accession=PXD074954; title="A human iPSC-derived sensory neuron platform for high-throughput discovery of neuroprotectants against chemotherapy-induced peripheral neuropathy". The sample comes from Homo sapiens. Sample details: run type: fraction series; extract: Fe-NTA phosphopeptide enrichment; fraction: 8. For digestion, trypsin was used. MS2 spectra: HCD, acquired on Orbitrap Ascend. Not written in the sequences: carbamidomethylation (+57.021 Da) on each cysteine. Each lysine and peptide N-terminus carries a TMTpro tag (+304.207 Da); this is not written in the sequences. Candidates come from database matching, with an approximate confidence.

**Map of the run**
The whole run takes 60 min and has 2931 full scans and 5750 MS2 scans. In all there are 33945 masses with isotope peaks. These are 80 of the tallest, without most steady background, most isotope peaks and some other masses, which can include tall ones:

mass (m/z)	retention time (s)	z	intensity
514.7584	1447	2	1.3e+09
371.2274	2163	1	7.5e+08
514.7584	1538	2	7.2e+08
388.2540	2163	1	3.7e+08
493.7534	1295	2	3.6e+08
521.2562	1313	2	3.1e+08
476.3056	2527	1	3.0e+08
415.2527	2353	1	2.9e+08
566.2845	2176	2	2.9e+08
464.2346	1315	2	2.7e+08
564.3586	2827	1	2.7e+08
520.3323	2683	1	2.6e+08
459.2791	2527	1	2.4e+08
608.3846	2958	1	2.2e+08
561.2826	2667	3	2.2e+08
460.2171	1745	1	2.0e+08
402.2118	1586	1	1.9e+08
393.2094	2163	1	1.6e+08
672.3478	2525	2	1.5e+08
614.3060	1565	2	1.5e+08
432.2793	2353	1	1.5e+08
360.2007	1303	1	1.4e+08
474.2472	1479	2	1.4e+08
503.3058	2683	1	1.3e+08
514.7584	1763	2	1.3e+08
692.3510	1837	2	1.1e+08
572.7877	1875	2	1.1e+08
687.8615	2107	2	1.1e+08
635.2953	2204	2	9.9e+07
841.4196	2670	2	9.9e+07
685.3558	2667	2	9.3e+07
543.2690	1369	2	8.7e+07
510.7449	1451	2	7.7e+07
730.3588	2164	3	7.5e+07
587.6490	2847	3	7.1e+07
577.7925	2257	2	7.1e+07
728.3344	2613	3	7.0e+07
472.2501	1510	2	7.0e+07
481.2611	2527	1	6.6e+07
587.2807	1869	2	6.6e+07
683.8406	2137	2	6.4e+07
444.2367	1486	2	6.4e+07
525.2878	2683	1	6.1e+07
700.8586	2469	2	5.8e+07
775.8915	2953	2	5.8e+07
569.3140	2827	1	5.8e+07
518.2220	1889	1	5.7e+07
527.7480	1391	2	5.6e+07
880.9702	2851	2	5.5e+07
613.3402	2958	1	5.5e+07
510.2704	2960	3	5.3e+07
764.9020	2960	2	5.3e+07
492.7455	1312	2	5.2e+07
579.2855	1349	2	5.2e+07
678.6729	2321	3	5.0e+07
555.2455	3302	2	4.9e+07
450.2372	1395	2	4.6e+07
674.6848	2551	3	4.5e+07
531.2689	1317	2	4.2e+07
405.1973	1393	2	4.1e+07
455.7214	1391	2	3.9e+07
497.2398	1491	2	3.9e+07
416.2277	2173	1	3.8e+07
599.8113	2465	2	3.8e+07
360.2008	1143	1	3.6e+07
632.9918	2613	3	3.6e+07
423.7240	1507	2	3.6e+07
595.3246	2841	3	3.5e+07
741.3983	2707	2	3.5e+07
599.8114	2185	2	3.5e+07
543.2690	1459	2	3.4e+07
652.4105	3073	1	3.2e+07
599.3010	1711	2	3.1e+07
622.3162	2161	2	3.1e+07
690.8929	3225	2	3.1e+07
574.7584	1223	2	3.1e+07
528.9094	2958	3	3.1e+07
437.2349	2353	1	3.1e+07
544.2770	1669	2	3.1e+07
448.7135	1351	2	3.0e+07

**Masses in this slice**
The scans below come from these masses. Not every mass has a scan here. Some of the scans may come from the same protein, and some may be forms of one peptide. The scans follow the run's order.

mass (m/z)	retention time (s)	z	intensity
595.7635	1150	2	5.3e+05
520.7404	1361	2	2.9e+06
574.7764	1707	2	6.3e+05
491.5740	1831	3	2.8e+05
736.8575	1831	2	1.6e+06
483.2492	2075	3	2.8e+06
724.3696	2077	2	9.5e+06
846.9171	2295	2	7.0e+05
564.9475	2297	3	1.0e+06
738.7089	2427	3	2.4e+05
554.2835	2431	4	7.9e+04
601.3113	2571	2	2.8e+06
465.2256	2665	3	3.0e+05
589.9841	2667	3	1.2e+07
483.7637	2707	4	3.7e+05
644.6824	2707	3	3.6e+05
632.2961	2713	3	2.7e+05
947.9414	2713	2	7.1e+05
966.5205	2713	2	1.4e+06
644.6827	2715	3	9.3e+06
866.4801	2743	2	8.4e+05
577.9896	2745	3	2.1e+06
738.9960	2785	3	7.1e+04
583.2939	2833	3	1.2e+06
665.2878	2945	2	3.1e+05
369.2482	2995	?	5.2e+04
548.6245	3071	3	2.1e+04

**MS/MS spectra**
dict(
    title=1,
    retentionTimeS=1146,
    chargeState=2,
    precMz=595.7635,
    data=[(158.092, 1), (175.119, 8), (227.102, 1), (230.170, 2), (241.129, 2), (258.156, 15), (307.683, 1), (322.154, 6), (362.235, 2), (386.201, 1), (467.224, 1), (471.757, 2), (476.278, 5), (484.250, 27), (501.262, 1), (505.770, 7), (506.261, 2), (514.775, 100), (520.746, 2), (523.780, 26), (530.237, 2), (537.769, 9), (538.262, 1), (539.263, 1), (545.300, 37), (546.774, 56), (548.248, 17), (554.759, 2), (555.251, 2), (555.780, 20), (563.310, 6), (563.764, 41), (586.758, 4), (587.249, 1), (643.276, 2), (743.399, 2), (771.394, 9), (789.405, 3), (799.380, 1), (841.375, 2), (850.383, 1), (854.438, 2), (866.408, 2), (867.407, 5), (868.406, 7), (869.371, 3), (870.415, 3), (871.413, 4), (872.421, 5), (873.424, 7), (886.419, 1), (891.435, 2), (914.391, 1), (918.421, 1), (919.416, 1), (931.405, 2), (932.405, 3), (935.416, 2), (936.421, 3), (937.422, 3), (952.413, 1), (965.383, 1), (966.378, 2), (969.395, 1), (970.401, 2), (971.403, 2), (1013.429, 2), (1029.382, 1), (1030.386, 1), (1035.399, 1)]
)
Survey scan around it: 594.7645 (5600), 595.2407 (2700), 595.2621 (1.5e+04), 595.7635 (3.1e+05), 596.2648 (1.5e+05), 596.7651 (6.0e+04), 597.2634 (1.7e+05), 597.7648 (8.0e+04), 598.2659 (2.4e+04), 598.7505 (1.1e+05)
Ion assignments:
- 175.119: y1 +R
- 322.154: y2 +M[Oxidation]
- 548.248: y4 +PE
- 362.235: b1 +G
- 476.278: b2 +N
- 643.276: b3 +S[Phospho]
- 869.371: b5 +PE
- 158.092: y1-NH3
- 258.156: y2-CH4SO
- 484.250: y4-CH4SO
- 530.237: y4-H2O
- 545.300: b3-H3PO4
- 771.394: b5-H3PO4
- 918.421: b6-H3PO4
- 952.413: b6-CH4SO
- 841.375: a5
- 546.774: p-H3PO4(2+)
- 563.764: p-CH4SO(2+)
- 586.758: p-H2O(2+)
- 587.249: p-NH3(2+)
- 919.416: b6-H3PO4+i
Match: GNS[Phospho]PEM[Oxidation]R
Certainty: 99%
From: Junctional cadherin 5-associated protein (JCAD, Q9P266)

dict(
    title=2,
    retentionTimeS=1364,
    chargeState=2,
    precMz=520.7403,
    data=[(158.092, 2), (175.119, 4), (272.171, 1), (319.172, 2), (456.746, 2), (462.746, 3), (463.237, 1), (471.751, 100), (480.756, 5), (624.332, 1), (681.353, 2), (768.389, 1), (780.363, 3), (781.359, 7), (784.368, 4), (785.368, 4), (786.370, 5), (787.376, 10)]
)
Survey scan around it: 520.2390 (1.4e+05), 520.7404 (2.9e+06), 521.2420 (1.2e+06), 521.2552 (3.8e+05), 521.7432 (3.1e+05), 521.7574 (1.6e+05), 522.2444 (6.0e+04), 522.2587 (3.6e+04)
Ion assignments: nothing assigned
Match: unknown

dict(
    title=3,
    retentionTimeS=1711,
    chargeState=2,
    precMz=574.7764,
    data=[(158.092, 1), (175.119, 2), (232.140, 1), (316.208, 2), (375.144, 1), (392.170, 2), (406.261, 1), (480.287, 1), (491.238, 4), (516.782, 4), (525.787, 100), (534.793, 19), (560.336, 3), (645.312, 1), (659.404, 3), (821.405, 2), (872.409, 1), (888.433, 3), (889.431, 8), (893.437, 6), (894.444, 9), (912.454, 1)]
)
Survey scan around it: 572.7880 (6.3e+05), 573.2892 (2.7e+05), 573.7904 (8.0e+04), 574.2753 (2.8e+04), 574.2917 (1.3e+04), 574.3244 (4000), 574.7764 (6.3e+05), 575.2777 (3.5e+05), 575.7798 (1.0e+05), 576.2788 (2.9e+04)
Ion assignments:
- 175.119: y1 +R
- 232.140: y2 +G
- 392.170: y3 +C
- 491.238: y4 +V
- 406.261: b1 +T
- 158.092: y1-NH3
- 375.144: y3-NH3
- 645.312: y6-H3PO4
- 560.336: b3-H3PO4
- 659.404: b4-H3PO4
- 525.787: p-H3PO4(2+)
Match: TAT[Phospho]VCGR
Certainty: 98%
From: Cdc42 effector protein 2 (CDC42EP2, O14613)

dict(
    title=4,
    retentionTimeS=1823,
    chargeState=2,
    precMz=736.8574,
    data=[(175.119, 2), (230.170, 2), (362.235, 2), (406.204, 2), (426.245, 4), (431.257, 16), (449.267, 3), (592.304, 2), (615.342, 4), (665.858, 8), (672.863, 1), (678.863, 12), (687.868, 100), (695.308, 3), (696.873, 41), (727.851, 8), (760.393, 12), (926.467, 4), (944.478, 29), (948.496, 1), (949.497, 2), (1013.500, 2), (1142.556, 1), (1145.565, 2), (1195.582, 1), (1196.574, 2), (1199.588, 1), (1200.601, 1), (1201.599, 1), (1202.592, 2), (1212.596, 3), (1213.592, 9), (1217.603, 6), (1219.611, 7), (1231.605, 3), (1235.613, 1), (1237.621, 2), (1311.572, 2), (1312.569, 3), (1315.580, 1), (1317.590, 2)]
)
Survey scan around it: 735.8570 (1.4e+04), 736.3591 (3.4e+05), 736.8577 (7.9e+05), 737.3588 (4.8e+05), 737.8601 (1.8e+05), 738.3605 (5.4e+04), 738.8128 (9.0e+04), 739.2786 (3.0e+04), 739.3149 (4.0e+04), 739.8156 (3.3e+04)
Ion assignments:
- 175.119: y1 +R
- 406.204: y4 +SSG
- 592.304: y6 +SV
- 760.393: y8 +PA
- 944.478: y10 +PS
- 362.235: b1 +G
- 926.467: y10-H2O
- 1013.500: y11-H3PO4
- 431.257: b2-H3PO4
- 615.342: b4-H3PO4
- 695.308: b4-H2O
- 687.868: p-H3PO4(2+)
- 727.851: p-H2O(2+)
Match: GS[Phospho]PSPASVSSGR
Certainty: 95%
From: Serine/threonine-protein kinase A-Raf (ARAF, P10398)

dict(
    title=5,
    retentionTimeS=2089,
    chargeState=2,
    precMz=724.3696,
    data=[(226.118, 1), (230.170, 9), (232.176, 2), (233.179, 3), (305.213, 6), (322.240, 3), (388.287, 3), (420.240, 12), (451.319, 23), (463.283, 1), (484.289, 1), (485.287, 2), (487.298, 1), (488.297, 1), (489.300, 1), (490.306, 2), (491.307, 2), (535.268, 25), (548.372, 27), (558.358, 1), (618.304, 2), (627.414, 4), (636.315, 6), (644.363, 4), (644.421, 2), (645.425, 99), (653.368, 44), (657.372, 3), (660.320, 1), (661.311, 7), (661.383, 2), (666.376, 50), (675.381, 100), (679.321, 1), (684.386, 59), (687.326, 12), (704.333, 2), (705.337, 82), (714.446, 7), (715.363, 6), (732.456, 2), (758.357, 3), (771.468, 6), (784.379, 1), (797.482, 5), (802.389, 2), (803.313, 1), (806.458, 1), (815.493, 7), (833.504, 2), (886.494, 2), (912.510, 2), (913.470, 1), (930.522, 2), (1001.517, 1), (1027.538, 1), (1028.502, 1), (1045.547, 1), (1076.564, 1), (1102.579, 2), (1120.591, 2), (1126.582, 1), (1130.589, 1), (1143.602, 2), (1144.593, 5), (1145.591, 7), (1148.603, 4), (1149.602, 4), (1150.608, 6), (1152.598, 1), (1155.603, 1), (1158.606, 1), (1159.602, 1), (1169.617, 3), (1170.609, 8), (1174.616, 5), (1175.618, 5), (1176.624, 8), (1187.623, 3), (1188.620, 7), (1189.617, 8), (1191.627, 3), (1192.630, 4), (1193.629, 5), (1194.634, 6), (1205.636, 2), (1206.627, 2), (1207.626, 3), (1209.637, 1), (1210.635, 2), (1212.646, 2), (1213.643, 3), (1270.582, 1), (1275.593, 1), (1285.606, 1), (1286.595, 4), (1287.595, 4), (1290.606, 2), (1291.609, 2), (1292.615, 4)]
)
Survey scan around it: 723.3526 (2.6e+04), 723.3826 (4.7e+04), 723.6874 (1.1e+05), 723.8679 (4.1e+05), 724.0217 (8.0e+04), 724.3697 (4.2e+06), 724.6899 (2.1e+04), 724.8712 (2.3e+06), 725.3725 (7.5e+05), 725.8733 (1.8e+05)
Ion assignments:
- 451.319: y1 +K
- 548.372: y2 +P
- 645.425: y3 +P
- 913.470: y5 +TS[Phospho]
- 1028.502: y6 +D
- 420.240: b1 +D
- 535.268: b2 +D
- 636.315: b3 +T
- 803.313: b4 +S[Phospho]
- 627.414: y3-H2O
- 714.446: y4-H3PO4
- 815.493: y5-H3PO4
- 930.522: y6-H3PO4
- 618.304: b3-H2O
- 705.337: b4-H3PO4
- 802.389: b5-H3PO4
- 675.381: p-H3PO4(2+)
- 715.363: p-H2O(2+)
- 305.213: intact tag
Match: DDTS[Phospho]PPK
Certainty: 95%
From: Rho GTPase-activating protein 21 (ARHGAP21, Q5T5U3)

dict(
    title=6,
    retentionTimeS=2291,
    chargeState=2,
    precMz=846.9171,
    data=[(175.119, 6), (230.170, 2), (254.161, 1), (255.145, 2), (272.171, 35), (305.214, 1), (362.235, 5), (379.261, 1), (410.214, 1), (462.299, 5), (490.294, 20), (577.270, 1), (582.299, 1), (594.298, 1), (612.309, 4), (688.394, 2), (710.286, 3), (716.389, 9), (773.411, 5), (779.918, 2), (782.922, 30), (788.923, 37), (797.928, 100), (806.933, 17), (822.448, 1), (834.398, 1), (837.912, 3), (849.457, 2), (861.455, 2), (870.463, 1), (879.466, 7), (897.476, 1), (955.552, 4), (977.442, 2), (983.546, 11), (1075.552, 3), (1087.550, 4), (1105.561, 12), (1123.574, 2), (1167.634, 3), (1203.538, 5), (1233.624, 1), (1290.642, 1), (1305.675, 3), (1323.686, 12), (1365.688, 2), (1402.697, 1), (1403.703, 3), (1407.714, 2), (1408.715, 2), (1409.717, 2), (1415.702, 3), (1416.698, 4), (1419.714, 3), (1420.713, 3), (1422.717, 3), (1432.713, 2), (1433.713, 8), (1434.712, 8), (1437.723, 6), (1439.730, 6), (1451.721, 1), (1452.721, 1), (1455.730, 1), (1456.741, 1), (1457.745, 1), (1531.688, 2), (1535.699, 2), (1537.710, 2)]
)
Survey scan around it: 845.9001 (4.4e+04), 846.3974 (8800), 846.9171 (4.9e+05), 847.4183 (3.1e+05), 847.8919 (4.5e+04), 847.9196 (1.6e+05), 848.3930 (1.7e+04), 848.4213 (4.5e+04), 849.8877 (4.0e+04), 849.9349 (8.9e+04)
Ion assignments:
- 175.119: y1 +R
- 272.171: y2 +P
- 710.286: y6
- 977.442: y9 +GPL
- 1203.538: y11 +PE
- 362.235: b1 +G
- 490.294: b2 +Q
- 716.389: b4 +PE
- 773.411: b5 +G
- 870.463: b6 +P
- 983.546: b7 +L
- 1167.634: b9 +PS
- 254.161: y2-H2O
- 255.145: y2-NH3
- 612.309: y6-H3PO4
- 822.448: y8-H3PO4
- 879.466: y9-H3PO4
- 1105.561: y11-H3PO4
- 1233.624: y12-H3PO4
- 1323.686: b11-H3PO4
- 462.299: a2
- 688.394: a4
- 955.552: a7
- 797.928: p-H3PO4(2+)
- 837.912: p-H2O(2+)
- 305.214: intact tag
Match: GQPEGPLPSSS[Phospho]PR
Certainty: 95%
From: Tuberin (TSC2, P49815)

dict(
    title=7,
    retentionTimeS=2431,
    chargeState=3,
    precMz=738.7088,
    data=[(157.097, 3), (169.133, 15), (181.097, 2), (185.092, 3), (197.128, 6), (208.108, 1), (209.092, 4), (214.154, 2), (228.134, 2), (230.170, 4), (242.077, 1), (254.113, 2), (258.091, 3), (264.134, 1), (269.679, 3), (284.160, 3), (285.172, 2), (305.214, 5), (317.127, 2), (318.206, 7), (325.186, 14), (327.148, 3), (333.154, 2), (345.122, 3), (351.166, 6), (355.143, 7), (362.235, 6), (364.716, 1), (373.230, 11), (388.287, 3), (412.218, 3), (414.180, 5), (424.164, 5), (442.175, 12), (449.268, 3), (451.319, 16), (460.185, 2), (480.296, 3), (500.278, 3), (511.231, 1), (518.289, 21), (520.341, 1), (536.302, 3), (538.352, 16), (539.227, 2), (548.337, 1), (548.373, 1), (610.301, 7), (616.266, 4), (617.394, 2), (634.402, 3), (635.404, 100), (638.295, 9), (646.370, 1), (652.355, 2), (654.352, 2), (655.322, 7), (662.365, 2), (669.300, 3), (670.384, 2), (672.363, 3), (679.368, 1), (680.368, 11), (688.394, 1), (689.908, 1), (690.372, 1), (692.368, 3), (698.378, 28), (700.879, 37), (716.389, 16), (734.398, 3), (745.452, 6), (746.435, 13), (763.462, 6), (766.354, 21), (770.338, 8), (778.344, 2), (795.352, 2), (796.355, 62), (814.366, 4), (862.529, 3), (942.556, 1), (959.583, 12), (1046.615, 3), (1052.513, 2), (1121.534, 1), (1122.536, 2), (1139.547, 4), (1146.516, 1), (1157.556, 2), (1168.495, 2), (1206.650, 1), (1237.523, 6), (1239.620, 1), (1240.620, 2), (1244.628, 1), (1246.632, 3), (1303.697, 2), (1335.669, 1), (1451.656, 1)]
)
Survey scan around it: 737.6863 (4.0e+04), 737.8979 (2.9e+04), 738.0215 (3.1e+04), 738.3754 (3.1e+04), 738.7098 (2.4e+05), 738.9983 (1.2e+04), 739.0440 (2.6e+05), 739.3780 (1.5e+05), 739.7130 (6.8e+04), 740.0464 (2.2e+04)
Ion assignments:
- 451.319: y1 +K
- 538.352: y2 +S
- 269.679: y2(2+)
- 635.404: y3 +P
- 318.206: y3(2+)
- 763.462: y4 +Q
- 862.529: y5 +V
- 959.583: y6 +P
- 480.296: y6(2+)
- 1046.615: y7 +S
- 1206.650: y8 +C
- 1303.697: y9 +P
- 652.355: y9(2+)
- 700.879: y10(2+) +P
- 362.235: b1 +G
- 449.268: b2 +S
- 616.266: b3 +S[Phospho]
- 814.366: b5 +PT
- 1168.495: b8 +PPC
- 1451.656: b11 +SPV
- 520.341: y2-H2O
- 617.394: y3-H2O
- 745.452: y4-H2O
- 746.435: y4-NH3
- 373.230: y4-H2O(2+)
- 942.556: y6-NH3
- 692.368: y10-NH3(2+)
- 518.289: b3-H3PO4
- 716.389: b5-H3PO4
- 796.355: b5-H2O
- 1157.556: b9-H3PO4
- 1237.523: b9-H2O
- 157.097: int SP-CO
- 169.133: int PV-CO
- 185.092: int SP
- 197.128: int PV
- 228.134: int VQ
- 258.091: int PC
- 284.160: int SPV
- 325.186: int PVQ
- 345.122: int PCS
- 355.143: int PPC
- 412.218: int SPVQ
- 442.175: int PPCS
- 539.227: int PPCSP
- 638.295: int PPCSPV
- 669.300: int PCSPVQ
- 305.214: intact tag
Match: GSS[Phospho]PTPPCSPVQPSK
Certainty: 98%
From: Double-stranded RNA-binding protein Staufen homolog 2 (STAU2, Q9NUL3)

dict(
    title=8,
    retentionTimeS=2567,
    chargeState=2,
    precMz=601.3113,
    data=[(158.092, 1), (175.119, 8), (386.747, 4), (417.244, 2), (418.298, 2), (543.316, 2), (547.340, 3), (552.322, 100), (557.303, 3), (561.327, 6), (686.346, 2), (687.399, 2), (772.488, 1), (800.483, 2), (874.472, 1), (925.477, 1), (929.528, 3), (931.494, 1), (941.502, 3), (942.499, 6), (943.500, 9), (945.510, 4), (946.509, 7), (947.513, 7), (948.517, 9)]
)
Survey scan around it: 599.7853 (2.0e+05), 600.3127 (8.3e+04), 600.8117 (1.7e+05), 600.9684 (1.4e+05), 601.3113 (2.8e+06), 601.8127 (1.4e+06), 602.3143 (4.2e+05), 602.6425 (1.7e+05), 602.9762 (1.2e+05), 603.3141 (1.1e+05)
Ion assignments:
- 175.119: y1 +R
- 417.244: y3 +IE
- 418.298: b1 +L
- 547.340: b2 +E
- 158.092: y1-NH3
- 557.303: y5-H3PO4
- 686.346: y6-H3PO4
- 687.399: b4-H3PO4
- 800.483: b5-H3PO4
- 929.528: b6-H3PO4
- 552.322: p-H3PO4(2+)
Match: LEAS[Phospho]IER
Certainty: 85%
Alternative assignments: IEAS[Phospho]LER 10%
From: Guanine nucleotide-binding protein G(I)/G(S)/G(O) subunit gamma-12 (GNG12, Q9UBI6) (or a close relative)

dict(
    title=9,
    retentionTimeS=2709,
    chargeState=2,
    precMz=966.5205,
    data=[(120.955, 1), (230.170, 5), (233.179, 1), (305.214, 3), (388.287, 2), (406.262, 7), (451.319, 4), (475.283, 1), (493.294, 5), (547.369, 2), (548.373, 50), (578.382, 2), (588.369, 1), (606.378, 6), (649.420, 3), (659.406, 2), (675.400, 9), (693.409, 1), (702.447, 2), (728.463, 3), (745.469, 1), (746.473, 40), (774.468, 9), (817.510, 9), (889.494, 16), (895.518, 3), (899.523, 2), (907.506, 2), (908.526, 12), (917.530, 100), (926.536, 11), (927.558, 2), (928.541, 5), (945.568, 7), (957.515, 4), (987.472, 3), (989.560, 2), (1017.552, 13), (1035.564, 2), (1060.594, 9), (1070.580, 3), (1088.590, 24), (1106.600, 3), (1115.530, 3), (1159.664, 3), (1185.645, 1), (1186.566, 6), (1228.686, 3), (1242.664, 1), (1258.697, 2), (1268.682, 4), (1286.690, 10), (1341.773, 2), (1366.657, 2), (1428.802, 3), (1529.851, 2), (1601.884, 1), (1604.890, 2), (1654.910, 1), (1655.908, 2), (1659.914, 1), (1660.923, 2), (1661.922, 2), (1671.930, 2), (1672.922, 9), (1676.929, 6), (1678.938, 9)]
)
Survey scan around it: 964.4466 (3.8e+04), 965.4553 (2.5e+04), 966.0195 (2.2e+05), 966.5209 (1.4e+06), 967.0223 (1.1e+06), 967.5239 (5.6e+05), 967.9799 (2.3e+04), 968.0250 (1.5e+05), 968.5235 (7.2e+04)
Ion assignments:
- 451.319: y1 +K
- 548.373: y2 +P
- 649.420: y3 +T
- 746.473: y4 +P
- 817.510: y5 +A
- 945.568: y6 +Q
- 1060.594: y7 +D
- 1159.664: y8 +V
- 406.262: b1 +T
- 493.294: b2 +S
- 606.378: b3 +L
- 987.472: b6 +S[Phospho]VD
- 1115.530: b7 +Q
- 1186.566: b8 +A
- 728.463: y4-H2O
- 927.558: y6-H2O
- 928.541: y6-NH3
- 1228.686: y9-H3PO4
- 1341.773: y10-H3PO4
- 1428.802: y11-H3PO4
- 475.283: b2-H2O
- 588.369: b3-H2O
- 675.400: b4-H3PO4
- 774.468: b5-H3PO4
- 889.494: b6-H3PO4
- 1017.552: b7-H3PO4
- 1088.590: b8-H3PO4
- 1185.645: b9-H3PO4
- 1286.690: b10-H3PO4
- 1366.657: b10-H2O
- 578.382: a3
- 917.530: p-H3PO4(2+)
- 957.515: p-H2O(2+)
- 305.214: intact tag
Match: TSLS[Phospho]VDQAPTPK
Certainty: 99%
From: Junctional cadherin 5-associated protein (JCAD, Q9P266)

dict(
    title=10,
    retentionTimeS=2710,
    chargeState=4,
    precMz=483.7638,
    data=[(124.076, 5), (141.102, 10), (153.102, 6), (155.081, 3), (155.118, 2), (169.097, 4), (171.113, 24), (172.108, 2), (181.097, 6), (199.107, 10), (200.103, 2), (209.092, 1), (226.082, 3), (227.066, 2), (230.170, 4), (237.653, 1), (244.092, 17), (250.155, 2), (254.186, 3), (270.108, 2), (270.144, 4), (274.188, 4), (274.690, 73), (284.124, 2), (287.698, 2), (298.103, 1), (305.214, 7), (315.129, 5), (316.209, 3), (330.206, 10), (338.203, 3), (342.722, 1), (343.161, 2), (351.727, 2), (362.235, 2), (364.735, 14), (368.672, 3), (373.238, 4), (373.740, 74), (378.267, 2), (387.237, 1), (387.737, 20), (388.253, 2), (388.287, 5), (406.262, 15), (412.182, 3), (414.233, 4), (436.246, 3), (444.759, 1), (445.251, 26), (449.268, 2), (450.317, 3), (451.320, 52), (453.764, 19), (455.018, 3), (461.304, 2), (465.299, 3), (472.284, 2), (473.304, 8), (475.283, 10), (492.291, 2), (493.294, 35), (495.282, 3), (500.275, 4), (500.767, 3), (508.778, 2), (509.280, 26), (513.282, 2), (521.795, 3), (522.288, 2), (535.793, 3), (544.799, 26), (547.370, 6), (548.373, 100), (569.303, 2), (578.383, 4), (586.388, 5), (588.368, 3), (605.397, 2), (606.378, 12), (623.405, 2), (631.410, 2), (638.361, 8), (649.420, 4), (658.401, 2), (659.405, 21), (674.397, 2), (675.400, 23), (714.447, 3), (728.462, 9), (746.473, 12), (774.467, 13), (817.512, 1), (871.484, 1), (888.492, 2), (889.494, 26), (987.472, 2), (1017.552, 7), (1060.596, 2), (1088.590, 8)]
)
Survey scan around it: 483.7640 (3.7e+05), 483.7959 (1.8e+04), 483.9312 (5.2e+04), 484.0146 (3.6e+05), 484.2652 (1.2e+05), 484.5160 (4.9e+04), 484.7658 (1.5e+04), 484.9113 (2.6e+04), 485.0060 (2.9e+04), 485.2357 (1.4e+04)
Same neutral mass as scan 9, at another charge and at about the same time. Shared peaks include that scan's b3, b6, y1, y2, y3, y4, y5 and y7.
Ion assignments:
- 451.320: y1 +K
- 548.373: y2 +P
- 274.690: y2(2+)
- 649.420: y3 +T
- 746.473: y4 +P
- 373.740: y4(2+)
- 817.512: y5 +A
- 1060.596: y7 +DQ
- 406.262: b1 +T
- 493.294: b2 +S
- 606.378: b3 +L
- 987.472: b6 +S[Phospho]VD
- 631.410: y3-H2O
- 316.209: y3-H2O(2+)
- 728.462: y4-H2O
- 364.735: y4-H2O(2+)
- 521.795: y7-H2O(2+)
- 522.288: y7-NH3(2+)
- 475.283: b2-H2O
- 588.368: b3-H2O
- 675.400: b4-H3PO4
- 774.467: b5-H3PO4
- 889.494: b6-H3PO4
- 1017.552: b7-H3PO4
- 1088.590: b8-H3PO4
- 378.267: a1
- 465.299: a2
- 578.383: a3
- 141.102: int AP-CO
- 169.097: int AP
- 171.113: int PT-CO
- 172.108: int QA-CO
- 181.097: int PT-H2O
- 199.107: int PT
- 200.103: int QA
- 244.092: int DQ
- 270.144: int APT
- 315.129: int DQA
- 343.161: int VDQ
- 412.182: int DQAP
- 305.214: intact tag
Match: TSLS[Phospho]VDQAPTPK
Certainty: 99%
From: Junctional cadherin 5-associated protein (JCAD, Q9P266)

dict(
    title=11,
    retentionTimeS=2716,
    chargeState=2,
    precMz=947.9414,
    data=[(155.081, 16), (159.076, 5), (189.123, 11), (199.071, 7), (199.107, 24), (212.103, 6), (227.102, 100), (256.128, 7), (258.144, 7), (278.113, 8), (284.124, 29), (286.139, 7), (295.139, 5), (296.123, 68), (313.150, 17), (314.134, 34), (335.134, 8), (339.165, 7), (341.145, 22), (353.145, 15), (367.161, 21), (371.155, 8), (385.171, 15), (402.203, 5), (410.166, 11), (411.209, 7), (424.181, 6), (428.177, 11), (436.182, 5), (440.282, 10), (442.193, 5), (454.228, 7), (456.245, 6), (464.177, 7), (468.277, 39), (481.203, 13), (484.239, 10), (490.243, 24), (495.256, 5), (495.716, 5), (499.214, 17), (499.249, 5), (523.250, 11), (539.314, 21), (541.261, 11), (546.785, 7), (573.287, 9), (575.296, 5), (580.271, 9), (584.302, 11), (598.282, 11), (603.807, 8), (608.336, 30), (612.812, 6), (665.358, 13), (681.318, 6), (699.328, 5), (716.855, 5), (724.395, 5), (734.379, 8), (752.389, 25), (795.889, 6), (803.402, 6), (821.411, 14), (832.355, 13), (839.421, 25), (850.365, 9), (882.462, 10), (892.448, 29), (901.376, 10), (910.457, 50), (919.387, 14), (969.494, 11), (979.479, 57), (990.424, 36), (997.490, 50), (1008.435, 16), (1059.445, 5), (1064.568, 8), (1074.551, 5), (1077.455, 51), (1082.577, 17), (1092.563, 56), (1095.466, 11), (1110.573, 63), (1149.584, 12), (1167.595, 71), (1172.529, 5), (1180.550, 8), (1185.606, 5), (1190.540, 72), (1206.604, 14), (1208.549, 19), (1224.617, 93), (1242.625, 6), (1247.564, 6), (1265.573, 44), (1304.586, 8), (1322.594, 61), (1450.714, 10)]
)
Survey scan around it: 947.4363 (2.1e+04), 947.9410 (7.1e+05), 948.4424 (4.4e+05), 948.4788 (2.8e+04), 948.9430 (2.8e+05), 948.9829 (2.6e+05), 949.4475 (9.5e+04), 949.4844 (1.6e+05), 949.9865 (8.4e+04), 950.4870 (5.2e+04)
Ion assignments:
- 189.123: y2 +VA
- 573.287: y6
- 468.277: b1 +Y
- 539.314: b2 +A
- 850.365: b5 +S[Phospho]GS
- 1008.435: b7 +SA
- 1095.466: b8 +S
- 1208.549: b9 +L
- 1265.573: b10 +G
- 1322.594: b11 +G
- 608.336: b3-H3PO4
- 665.358: b4-H3PO4
- 752.389: b5-H3PO4
- 832.355: b5-H2O
- 839.421: b6-H3PO4
- 919.387: b6-H2O
- 910.457: b7-H3PO4
- 990.424: b7-H2O
- 997.490: b8-H3PO4
- 1077.455: b8-H2O
- 1110.573: b9-H3PO4
- 1190.540: b9-H2O
- 1167.595: b10-H3PO4
- 1247.564: b10-H2O
- 1224.617: b11-H3PO4
- 1304.586: b11-H2O
- 1450.714: b13-H3PO4
- 440.282: a1
- 1180.550: a9
- 155.081: int GP
- 159.076: int SA
- 199.107: int PE-CO
- 212.103: int GGP
- 227.102: int PE
- 258.144: int SLG
- 284.124: int GPE
- 296.123: int PES-H2O
- 314.134: int PES
- 341.145: int GGPE
- 371.155: int GPES
- 385.171: int PESA
- 484.239: int PESAV
Match: YAS[Phospho]GSSASLGGPESAVA
Certainty: 98%
From: Plectin (PLEC, Q15149)

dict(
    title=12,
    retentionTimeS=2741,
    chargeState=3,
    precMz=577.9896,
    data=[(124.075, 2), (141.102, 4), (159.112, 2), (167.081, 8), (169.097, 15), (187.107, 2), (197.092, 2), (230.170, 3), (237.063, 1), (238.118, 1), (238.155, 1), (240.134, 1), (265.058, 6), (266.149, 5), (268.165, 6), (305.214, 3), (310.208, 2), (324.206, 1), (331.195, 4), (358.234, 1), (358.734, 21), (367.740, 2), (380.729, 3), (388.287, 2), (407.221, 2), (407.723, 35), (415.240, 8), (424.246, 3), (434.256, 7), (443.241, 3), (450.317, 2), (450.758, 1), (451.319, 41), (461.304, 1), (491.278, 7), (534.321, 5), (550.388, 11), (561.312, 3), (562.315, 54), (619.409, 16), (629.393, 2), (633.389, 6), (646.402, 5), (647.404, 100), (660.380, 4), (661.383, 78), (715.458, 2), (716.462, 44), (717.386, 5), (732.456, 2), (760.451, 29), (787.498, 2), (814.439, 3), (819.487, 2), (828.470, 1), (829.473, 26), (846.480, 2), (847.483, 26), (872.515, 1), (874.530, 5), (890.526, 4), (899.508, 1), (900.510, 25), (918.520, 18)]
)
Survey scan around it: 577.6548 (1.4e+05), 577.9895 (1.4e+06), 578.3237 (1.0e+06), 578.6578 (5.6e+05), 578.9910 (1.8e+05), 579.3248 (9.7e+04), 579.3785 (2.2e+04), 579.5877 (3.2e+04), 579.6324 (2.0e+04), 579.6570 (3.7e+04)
Ion assignments:
- 451.319: y1 +K
- 550.388: y2 +V
- 717.386: y3 +S[Phospho]
- 814.439: y4 +P
- 407.723: y4(2+)
- 443.241: y5(2+) +A
- 434.256: b1 +E
- 491.278: b2 +G
- 562.315: b3 +A
- 661.383: b4 +V
- 760.451: b5 +V
- 847.483: b6 +S
- 918.520: b7 +A
- 619.409: y3-H3PO4
- 310.208: y3-H3PO4(2+)
- 716.462: y4-H3PO4
- 358.734: y4-H3PO4(2+)
- 787.498: y5-H3PO4
- 874.530: y6-H3PO4
- 829.473: b6-H2O
- 900.510: b7-H2O
- 534.321: a3
- 633.389: a4
- 732.456: a5
- 819.487: a6
- 890.526: a7
- 141.102: int AP-CO
- 159.112: int VS-CO
- 169.097: int AP
- 187.107: int VS
- 237.063: int PS[Phospho]-CO
- 265.058: int PS[Phospho]
- 305.214: intact tag
Match: EGAVVSAPS[Phospho]VK
Certainty: 99%
From: Protein scribble homolog (SCRIB, Q14160)

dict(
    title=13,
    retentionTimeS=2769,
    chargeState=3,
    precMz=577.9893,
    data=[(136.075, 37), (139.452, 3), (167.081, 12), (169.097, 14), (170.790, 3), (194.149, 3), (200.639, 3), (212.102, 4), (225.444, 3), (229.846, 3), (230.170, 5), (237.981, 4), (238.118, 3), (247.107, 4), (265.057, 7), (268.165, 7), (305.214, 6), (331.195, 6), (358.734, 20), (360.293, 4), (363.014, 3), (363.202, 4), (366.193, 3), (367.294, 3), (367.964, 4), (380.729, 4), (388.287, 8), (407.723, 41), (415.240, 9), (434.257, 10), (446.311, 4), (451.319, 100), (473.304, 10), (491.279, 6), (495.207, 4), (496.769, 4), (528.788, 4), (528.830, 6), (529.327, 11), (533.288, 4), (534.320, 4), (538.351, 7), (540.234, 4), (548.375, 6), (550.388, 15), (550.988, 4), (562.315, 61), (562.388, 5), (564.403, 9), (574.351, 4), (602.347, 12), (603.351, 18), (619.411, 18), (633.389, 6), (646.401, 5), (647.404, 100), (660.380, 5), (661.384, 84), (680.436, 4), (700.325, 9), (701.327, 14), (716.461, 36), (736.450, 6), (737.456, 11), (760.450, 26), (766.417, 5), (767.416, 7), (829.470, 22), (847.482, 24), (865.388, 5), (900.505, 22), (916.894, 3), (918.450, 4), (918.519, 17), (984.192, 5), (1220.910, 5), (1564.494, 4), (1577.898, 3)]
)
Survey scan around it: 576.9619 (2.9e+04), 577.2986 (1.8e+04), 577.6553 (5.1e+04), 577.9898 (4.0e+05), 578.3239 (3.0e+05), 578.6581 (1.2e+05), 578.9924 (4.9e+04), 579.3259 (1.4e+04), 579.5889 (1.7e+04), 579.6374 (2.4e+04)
The same precursor as scan 12 and at about the same time. The peaks in common include that scan's b3, b4, b5, b6, b7, y1, y2 and y4(2+).
Ion assignments:
- 451.319: y1 +K
- 550.388: y2 +V
- 407.723: y4(2+) +PS[Phospho]
- 434.257: b1 +E
- 491.279: b2 +G
- 562.315: b3 +A
- 661.384: b4 +V
- 760.450: b5 +V
- 847.482: b6 +S
- 918.519: b7 +A
- 619.411: y3-H3PO4
- 716.461: y4-H3PO4
- 358.734: y4-H3PO4(2+)
- 829.470: b6-H2O
- 900.505: b7-H2O
- 534.320: a3
- 633.389: a4
- 169.097: int AP
- 265.057: int PS[Phospho]
- 305.214: intact tag
Match: EGAVVSAPS[Phospho]VK
Certainty: 99%
From: Protein scribble homolog (SCRIB, Q14160)

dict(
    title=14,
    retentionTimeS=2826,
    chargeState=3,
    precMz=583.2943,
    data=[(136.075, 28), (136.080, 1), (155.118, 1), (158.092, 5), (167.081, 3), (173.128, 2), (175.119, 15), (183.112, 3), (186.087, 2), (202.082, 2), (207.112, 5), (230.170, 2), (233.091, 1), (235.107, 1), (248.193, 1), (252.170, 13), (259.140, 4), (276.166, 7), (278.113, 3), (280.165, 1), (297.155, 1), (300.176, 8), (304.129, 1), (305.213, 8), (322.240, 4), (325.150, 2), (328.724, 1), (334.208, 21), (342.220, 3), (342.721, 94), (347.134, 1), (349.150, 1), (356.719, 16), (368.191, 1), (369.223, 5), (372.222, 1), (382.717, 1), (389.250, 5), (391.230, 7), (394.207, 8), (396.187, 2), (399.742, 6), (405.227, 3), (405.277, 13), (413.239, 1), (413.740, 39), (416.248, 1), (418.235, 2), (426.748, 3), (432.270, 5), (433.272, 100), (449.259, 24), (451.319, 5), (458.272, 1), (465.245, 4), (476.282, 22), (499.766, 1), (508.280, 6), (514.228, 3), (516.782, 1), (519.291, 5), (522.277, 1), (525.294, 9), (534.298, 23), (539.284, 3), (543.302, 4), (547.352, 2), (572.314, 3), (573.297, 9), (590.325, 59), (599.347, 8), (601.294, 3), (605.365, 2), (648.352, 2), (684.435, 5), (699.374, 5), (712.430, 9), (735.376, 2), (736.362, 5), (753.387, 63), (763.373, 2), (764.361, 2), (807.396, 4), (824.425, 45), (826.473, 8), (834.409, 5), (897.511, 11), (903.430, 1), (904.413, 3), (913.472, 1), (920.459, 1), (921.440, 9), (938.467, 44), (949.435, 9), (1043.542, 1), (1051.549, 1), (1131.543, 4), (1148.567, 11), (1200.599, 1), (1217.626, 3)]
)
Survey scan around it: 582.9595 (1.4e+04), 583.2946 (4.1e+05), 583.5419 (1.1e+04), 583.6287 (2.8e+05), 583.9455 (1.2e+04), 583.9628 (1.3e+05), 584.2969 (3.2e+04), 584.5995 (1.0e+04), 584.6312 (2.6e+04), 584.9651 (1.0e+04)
Ion assignments:
- 175.119: y1 +R
- 276.166: y2 +T
- 389.250: y3 +L
- 476.282: y4 +S
- 590.325: y5 +N
- 753.387: y6 +Y
- 824.425: y7 +A
- 938.467: y8 +N
- 1051.549: y9 +L
- 433.272: b1 +Q
- 158.092: y1-NH3
- 259.140: y2-NH3
- 372.222: y3-NH3
- 458.272: y4-H2O
- 572.314: y5-H2O
- 573.297: y5-NH3
- 735.376: y6-H2O
- 736.362: y6-NH3
- 368.191: y6-H2O(2+)
- 807.396: y7-NH3
- 920.459: y8-H2O
- 921.440: y8-NH3
- 1217.626: y11-H3PO4
- 599.347: b3-H3PO4
- 712.430: b4-H3PO4
- 826.473: b5-H3PO4
- 897.511: b6-H3PO4
- 405.277: a1
- 186.087: int NA
- 202.082: int NS
- 207.112: int AY-CO
- 235.107: int AY
- 278.113: int YN
- 349.150: int NAY
- 136.075: imm(Y)
- 305.213: intact tag
Match: QPS[Phospho]LNAYNSLTR
Certainty: 99%
From: Semaphorin-6A (SEMA6A, Q9H2E6)

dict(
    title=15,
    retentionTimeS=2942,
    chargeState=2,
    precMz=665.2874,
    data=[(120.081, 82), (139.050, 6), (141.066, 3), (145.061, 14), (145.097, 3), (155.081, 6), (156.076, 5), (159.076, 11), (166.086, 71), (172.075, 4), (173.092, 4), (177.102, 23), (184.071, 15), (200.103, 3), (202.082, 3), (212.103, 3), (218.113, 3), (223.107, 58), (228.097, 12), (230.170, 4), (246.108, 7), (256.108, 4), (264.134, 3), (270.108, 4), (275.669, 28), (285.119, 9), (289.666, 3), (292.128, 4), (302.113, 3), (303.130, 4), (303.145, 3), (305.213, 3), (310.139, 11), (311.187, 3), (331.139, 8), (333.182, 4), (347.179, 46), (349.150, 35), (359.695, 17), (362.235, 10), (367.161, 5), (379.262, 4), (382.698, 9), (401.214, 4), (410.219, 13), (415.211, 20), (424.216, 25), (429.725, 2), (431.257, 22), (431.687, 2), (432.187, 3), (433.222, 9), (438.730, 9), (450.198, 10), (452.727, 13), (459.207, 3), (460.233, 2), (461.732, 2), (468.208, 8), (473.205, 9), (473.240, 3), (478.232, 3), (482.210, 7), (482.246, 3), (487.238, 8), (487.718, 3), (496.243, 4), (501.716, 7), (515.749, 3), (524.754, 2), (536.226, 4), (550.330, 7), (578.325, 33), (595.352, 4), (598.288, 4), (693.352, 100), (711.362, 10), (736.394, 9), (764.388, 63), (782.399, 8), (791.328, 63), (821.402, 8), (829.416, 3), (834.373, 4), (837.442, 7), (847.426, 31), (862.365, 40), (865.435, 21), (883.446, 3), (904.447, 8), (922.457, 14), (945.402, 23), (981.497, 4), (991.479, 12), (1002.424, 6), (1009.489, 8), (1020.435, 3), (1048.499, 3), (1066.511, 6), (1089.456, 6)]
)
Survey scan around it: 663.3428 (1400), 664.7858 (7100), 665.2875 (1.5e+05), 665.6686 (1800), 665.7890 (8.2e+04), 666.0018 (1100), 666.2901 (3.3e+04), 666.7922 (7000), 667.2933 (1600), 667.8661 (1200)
Ion assignments:
- 166.086: y1 +F
- 223.107: y2 +G
- 310.139: y3 +S
- 367.161: y4 +G
- 468.208: y5 +T
- 362.235: b1 +G
- 791.328: b4 +S[Phospho]FD
- 862.365: b5 +A
- 1020.435: b7 +TG
- 292.128: y3-H2O
- 349.150: y4-H2O
- 450.198: y5-H2O
- 431.257: b2-H3PO4
- 578.325: b3-H3PO4
- 693.352: b4-H3PO4
- 764.388: b5-H3PO4
- 865.435: b6-H3PO4
- 945.402: b6-H2O
- 922.457: b7-H3PO4
- 1002.424: b7-H2O
- 1009.489: b8-H3PO4
- 1089.456: b8-H2O
- 1066.511: b9-H3PO4
- 834.373: a5
- 141.066: int TG-H2O
- 145.061: int GS
- 145.097: int AT-CO
- 155.081: int AT-H2O
- 159.076: int TG
- 173.092: int AT
- 184.071: int GSG-H2O
- 202.082: int GSG
- 228.097: int TGS-H2O
- 246.108: int TGS
- 303.130: int TGSG
- 120.081: imm(F)
- 305.213: intact tag
Match: GS[Phospho]FDATGSGF
Certainty: 99%
From: Plectin (PLEC, Q15149)

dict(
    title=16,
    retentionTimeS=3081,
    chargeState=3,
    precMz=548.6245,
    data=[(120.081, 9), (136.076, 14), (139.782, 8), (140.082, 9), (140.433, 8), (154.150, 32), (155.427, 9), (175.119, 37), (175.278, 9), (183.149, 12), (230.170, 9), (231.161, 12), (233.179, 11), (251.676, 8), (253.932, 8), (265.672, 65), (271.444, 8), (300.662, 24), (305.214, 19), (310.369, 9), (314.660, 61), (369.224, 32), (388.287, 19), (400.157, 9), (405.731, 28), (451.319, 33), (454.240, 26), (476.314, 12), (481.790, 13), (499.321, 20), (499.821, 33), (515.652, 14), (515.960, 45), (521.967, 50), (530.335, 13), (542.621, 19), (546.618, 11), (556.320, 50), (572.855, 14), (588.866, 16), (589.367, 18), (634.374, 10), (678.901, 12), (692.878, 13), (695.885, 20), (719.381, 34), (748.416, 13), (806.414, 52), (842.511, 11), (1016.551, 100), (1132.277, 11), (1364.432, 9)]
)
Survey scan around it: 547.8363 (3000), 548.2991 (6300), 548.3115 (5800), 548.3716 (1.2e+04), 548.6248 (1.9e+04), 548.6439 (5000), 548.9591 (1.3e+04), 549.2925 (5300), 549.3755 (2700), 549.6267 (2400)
Ion assignments:
- 175.119: y1 +R
- 556.320: y5
- 719.381: y6 +Y
- 806.414: y7 +S
- 1016.551: y9 +PL
- 231.161: b1(2+) +R
- 314.660: b2(2+) +S[Phospho]
- 530.335: b2-H3PO4
- 265.672: b2-H3PO4(2+)
- 454.240: b5-H2O(2+)
- 515.960: p-H3PO4(3+)
- 542.621: p-H2O(3+)
- 136.076: imm(Y)
- 305.214: intact tag
Match: RS[Phospho]PLSYPAVNR
Certainty: 85%
From: Dedicator of cytokinesis protein 4 (DOCK4, Q8N1I0)

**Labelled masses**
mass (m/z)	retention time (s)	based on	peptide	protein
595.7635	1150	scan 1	GNS[Phospho]PEM[Oxidation]R	JCAD
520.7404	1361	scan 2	unassigned	-
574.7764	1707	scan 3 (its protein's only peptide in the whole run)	TAT[Phospho]VCGR	CDC42EP2 (rests on one peptide)
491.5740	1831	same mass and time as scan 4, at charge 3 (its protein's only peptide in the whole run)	GS[Phospho]PSPASVSSGR	ARAF (rests on one peptide)
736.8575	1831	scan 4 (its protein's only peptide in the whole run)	GS[Phospho]PSPASVSSGR	ARAF (rests on one peptide)
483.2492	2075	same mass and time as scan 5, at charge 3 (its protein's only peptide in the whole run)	DDTS[Phospho]PPK	ARHGAP21 (rests on one peptide)
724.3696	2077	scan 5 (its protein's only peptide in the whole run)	DDTS[Phospho]PPK	ARHGAP21 (rests on one peptide)
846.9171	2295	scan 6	GQPEGPLPSSS[Phospho]PR	TSC2
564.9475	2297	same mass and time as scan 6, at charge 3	GQPEGPLPSSS[Phospho]PR	TSC2
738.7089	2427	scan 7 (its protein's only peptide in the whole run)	GSS[Phospho]PTPPCSPVQPSK	STAU2 (rests on one peptide)
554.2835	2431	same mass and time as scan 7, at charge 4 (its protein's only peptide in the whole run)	GSS[Phospho]PTPPCSPVQPSK	STAU2 (rests on one peptide)
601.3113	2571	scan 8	LEAS[Phospho]IER	GNG12 (or a close relative)
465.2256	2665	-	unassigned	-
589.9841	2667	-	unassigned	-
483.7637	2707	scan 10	TSLS[Phospho]VDQAPTPK	JCAD
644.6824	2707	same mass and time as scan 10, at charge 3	TSLS[Phospho]VDQAPTPK	JCAD
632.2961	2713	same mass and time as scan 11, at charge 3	YAS[Phospho]GSSASLGGPESAVA	PLEC
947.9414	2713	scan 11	YAS[Phospho]GSSASLGGPESAVA	PLEC
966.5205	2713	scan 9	TSLS[Phospho]VDQAPTPK	JCAD
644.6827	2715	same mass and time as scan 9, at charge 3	TSLS[Phospho]VDQAPTPK	JCAD
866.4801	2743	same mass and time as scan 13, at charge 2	EGAVVSAPS[Phospho]VK	SCRIB
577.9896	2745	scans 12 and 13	EGAVVSAPS[Phospho]VK	SCRIB
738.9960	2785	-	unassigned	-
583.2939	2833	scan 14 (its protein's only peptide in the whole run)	QPS[Phospho]LNAYNSLTR	SEMA6A (rests on one peptide)
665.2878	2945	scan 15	GS[Phospho]FDATGSGF	PLEC
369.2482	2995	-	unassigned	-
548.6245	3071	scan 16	RS[Phospho]PLSYPAVNR	DOCK4

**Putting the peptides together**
- Scans 1, 9 and 10: 2 peptides of Junctional cadherin 5-associated protein (JCAD, Q9P266). These scans cover residues 767-778 and 883-889 of its 1359 residues.
- Scans 11 and 15: 2 peptides of Plectin (PLEC, Q15149). These scans cover residues 4641-4650 and 4668-4684 of its 4684 residues.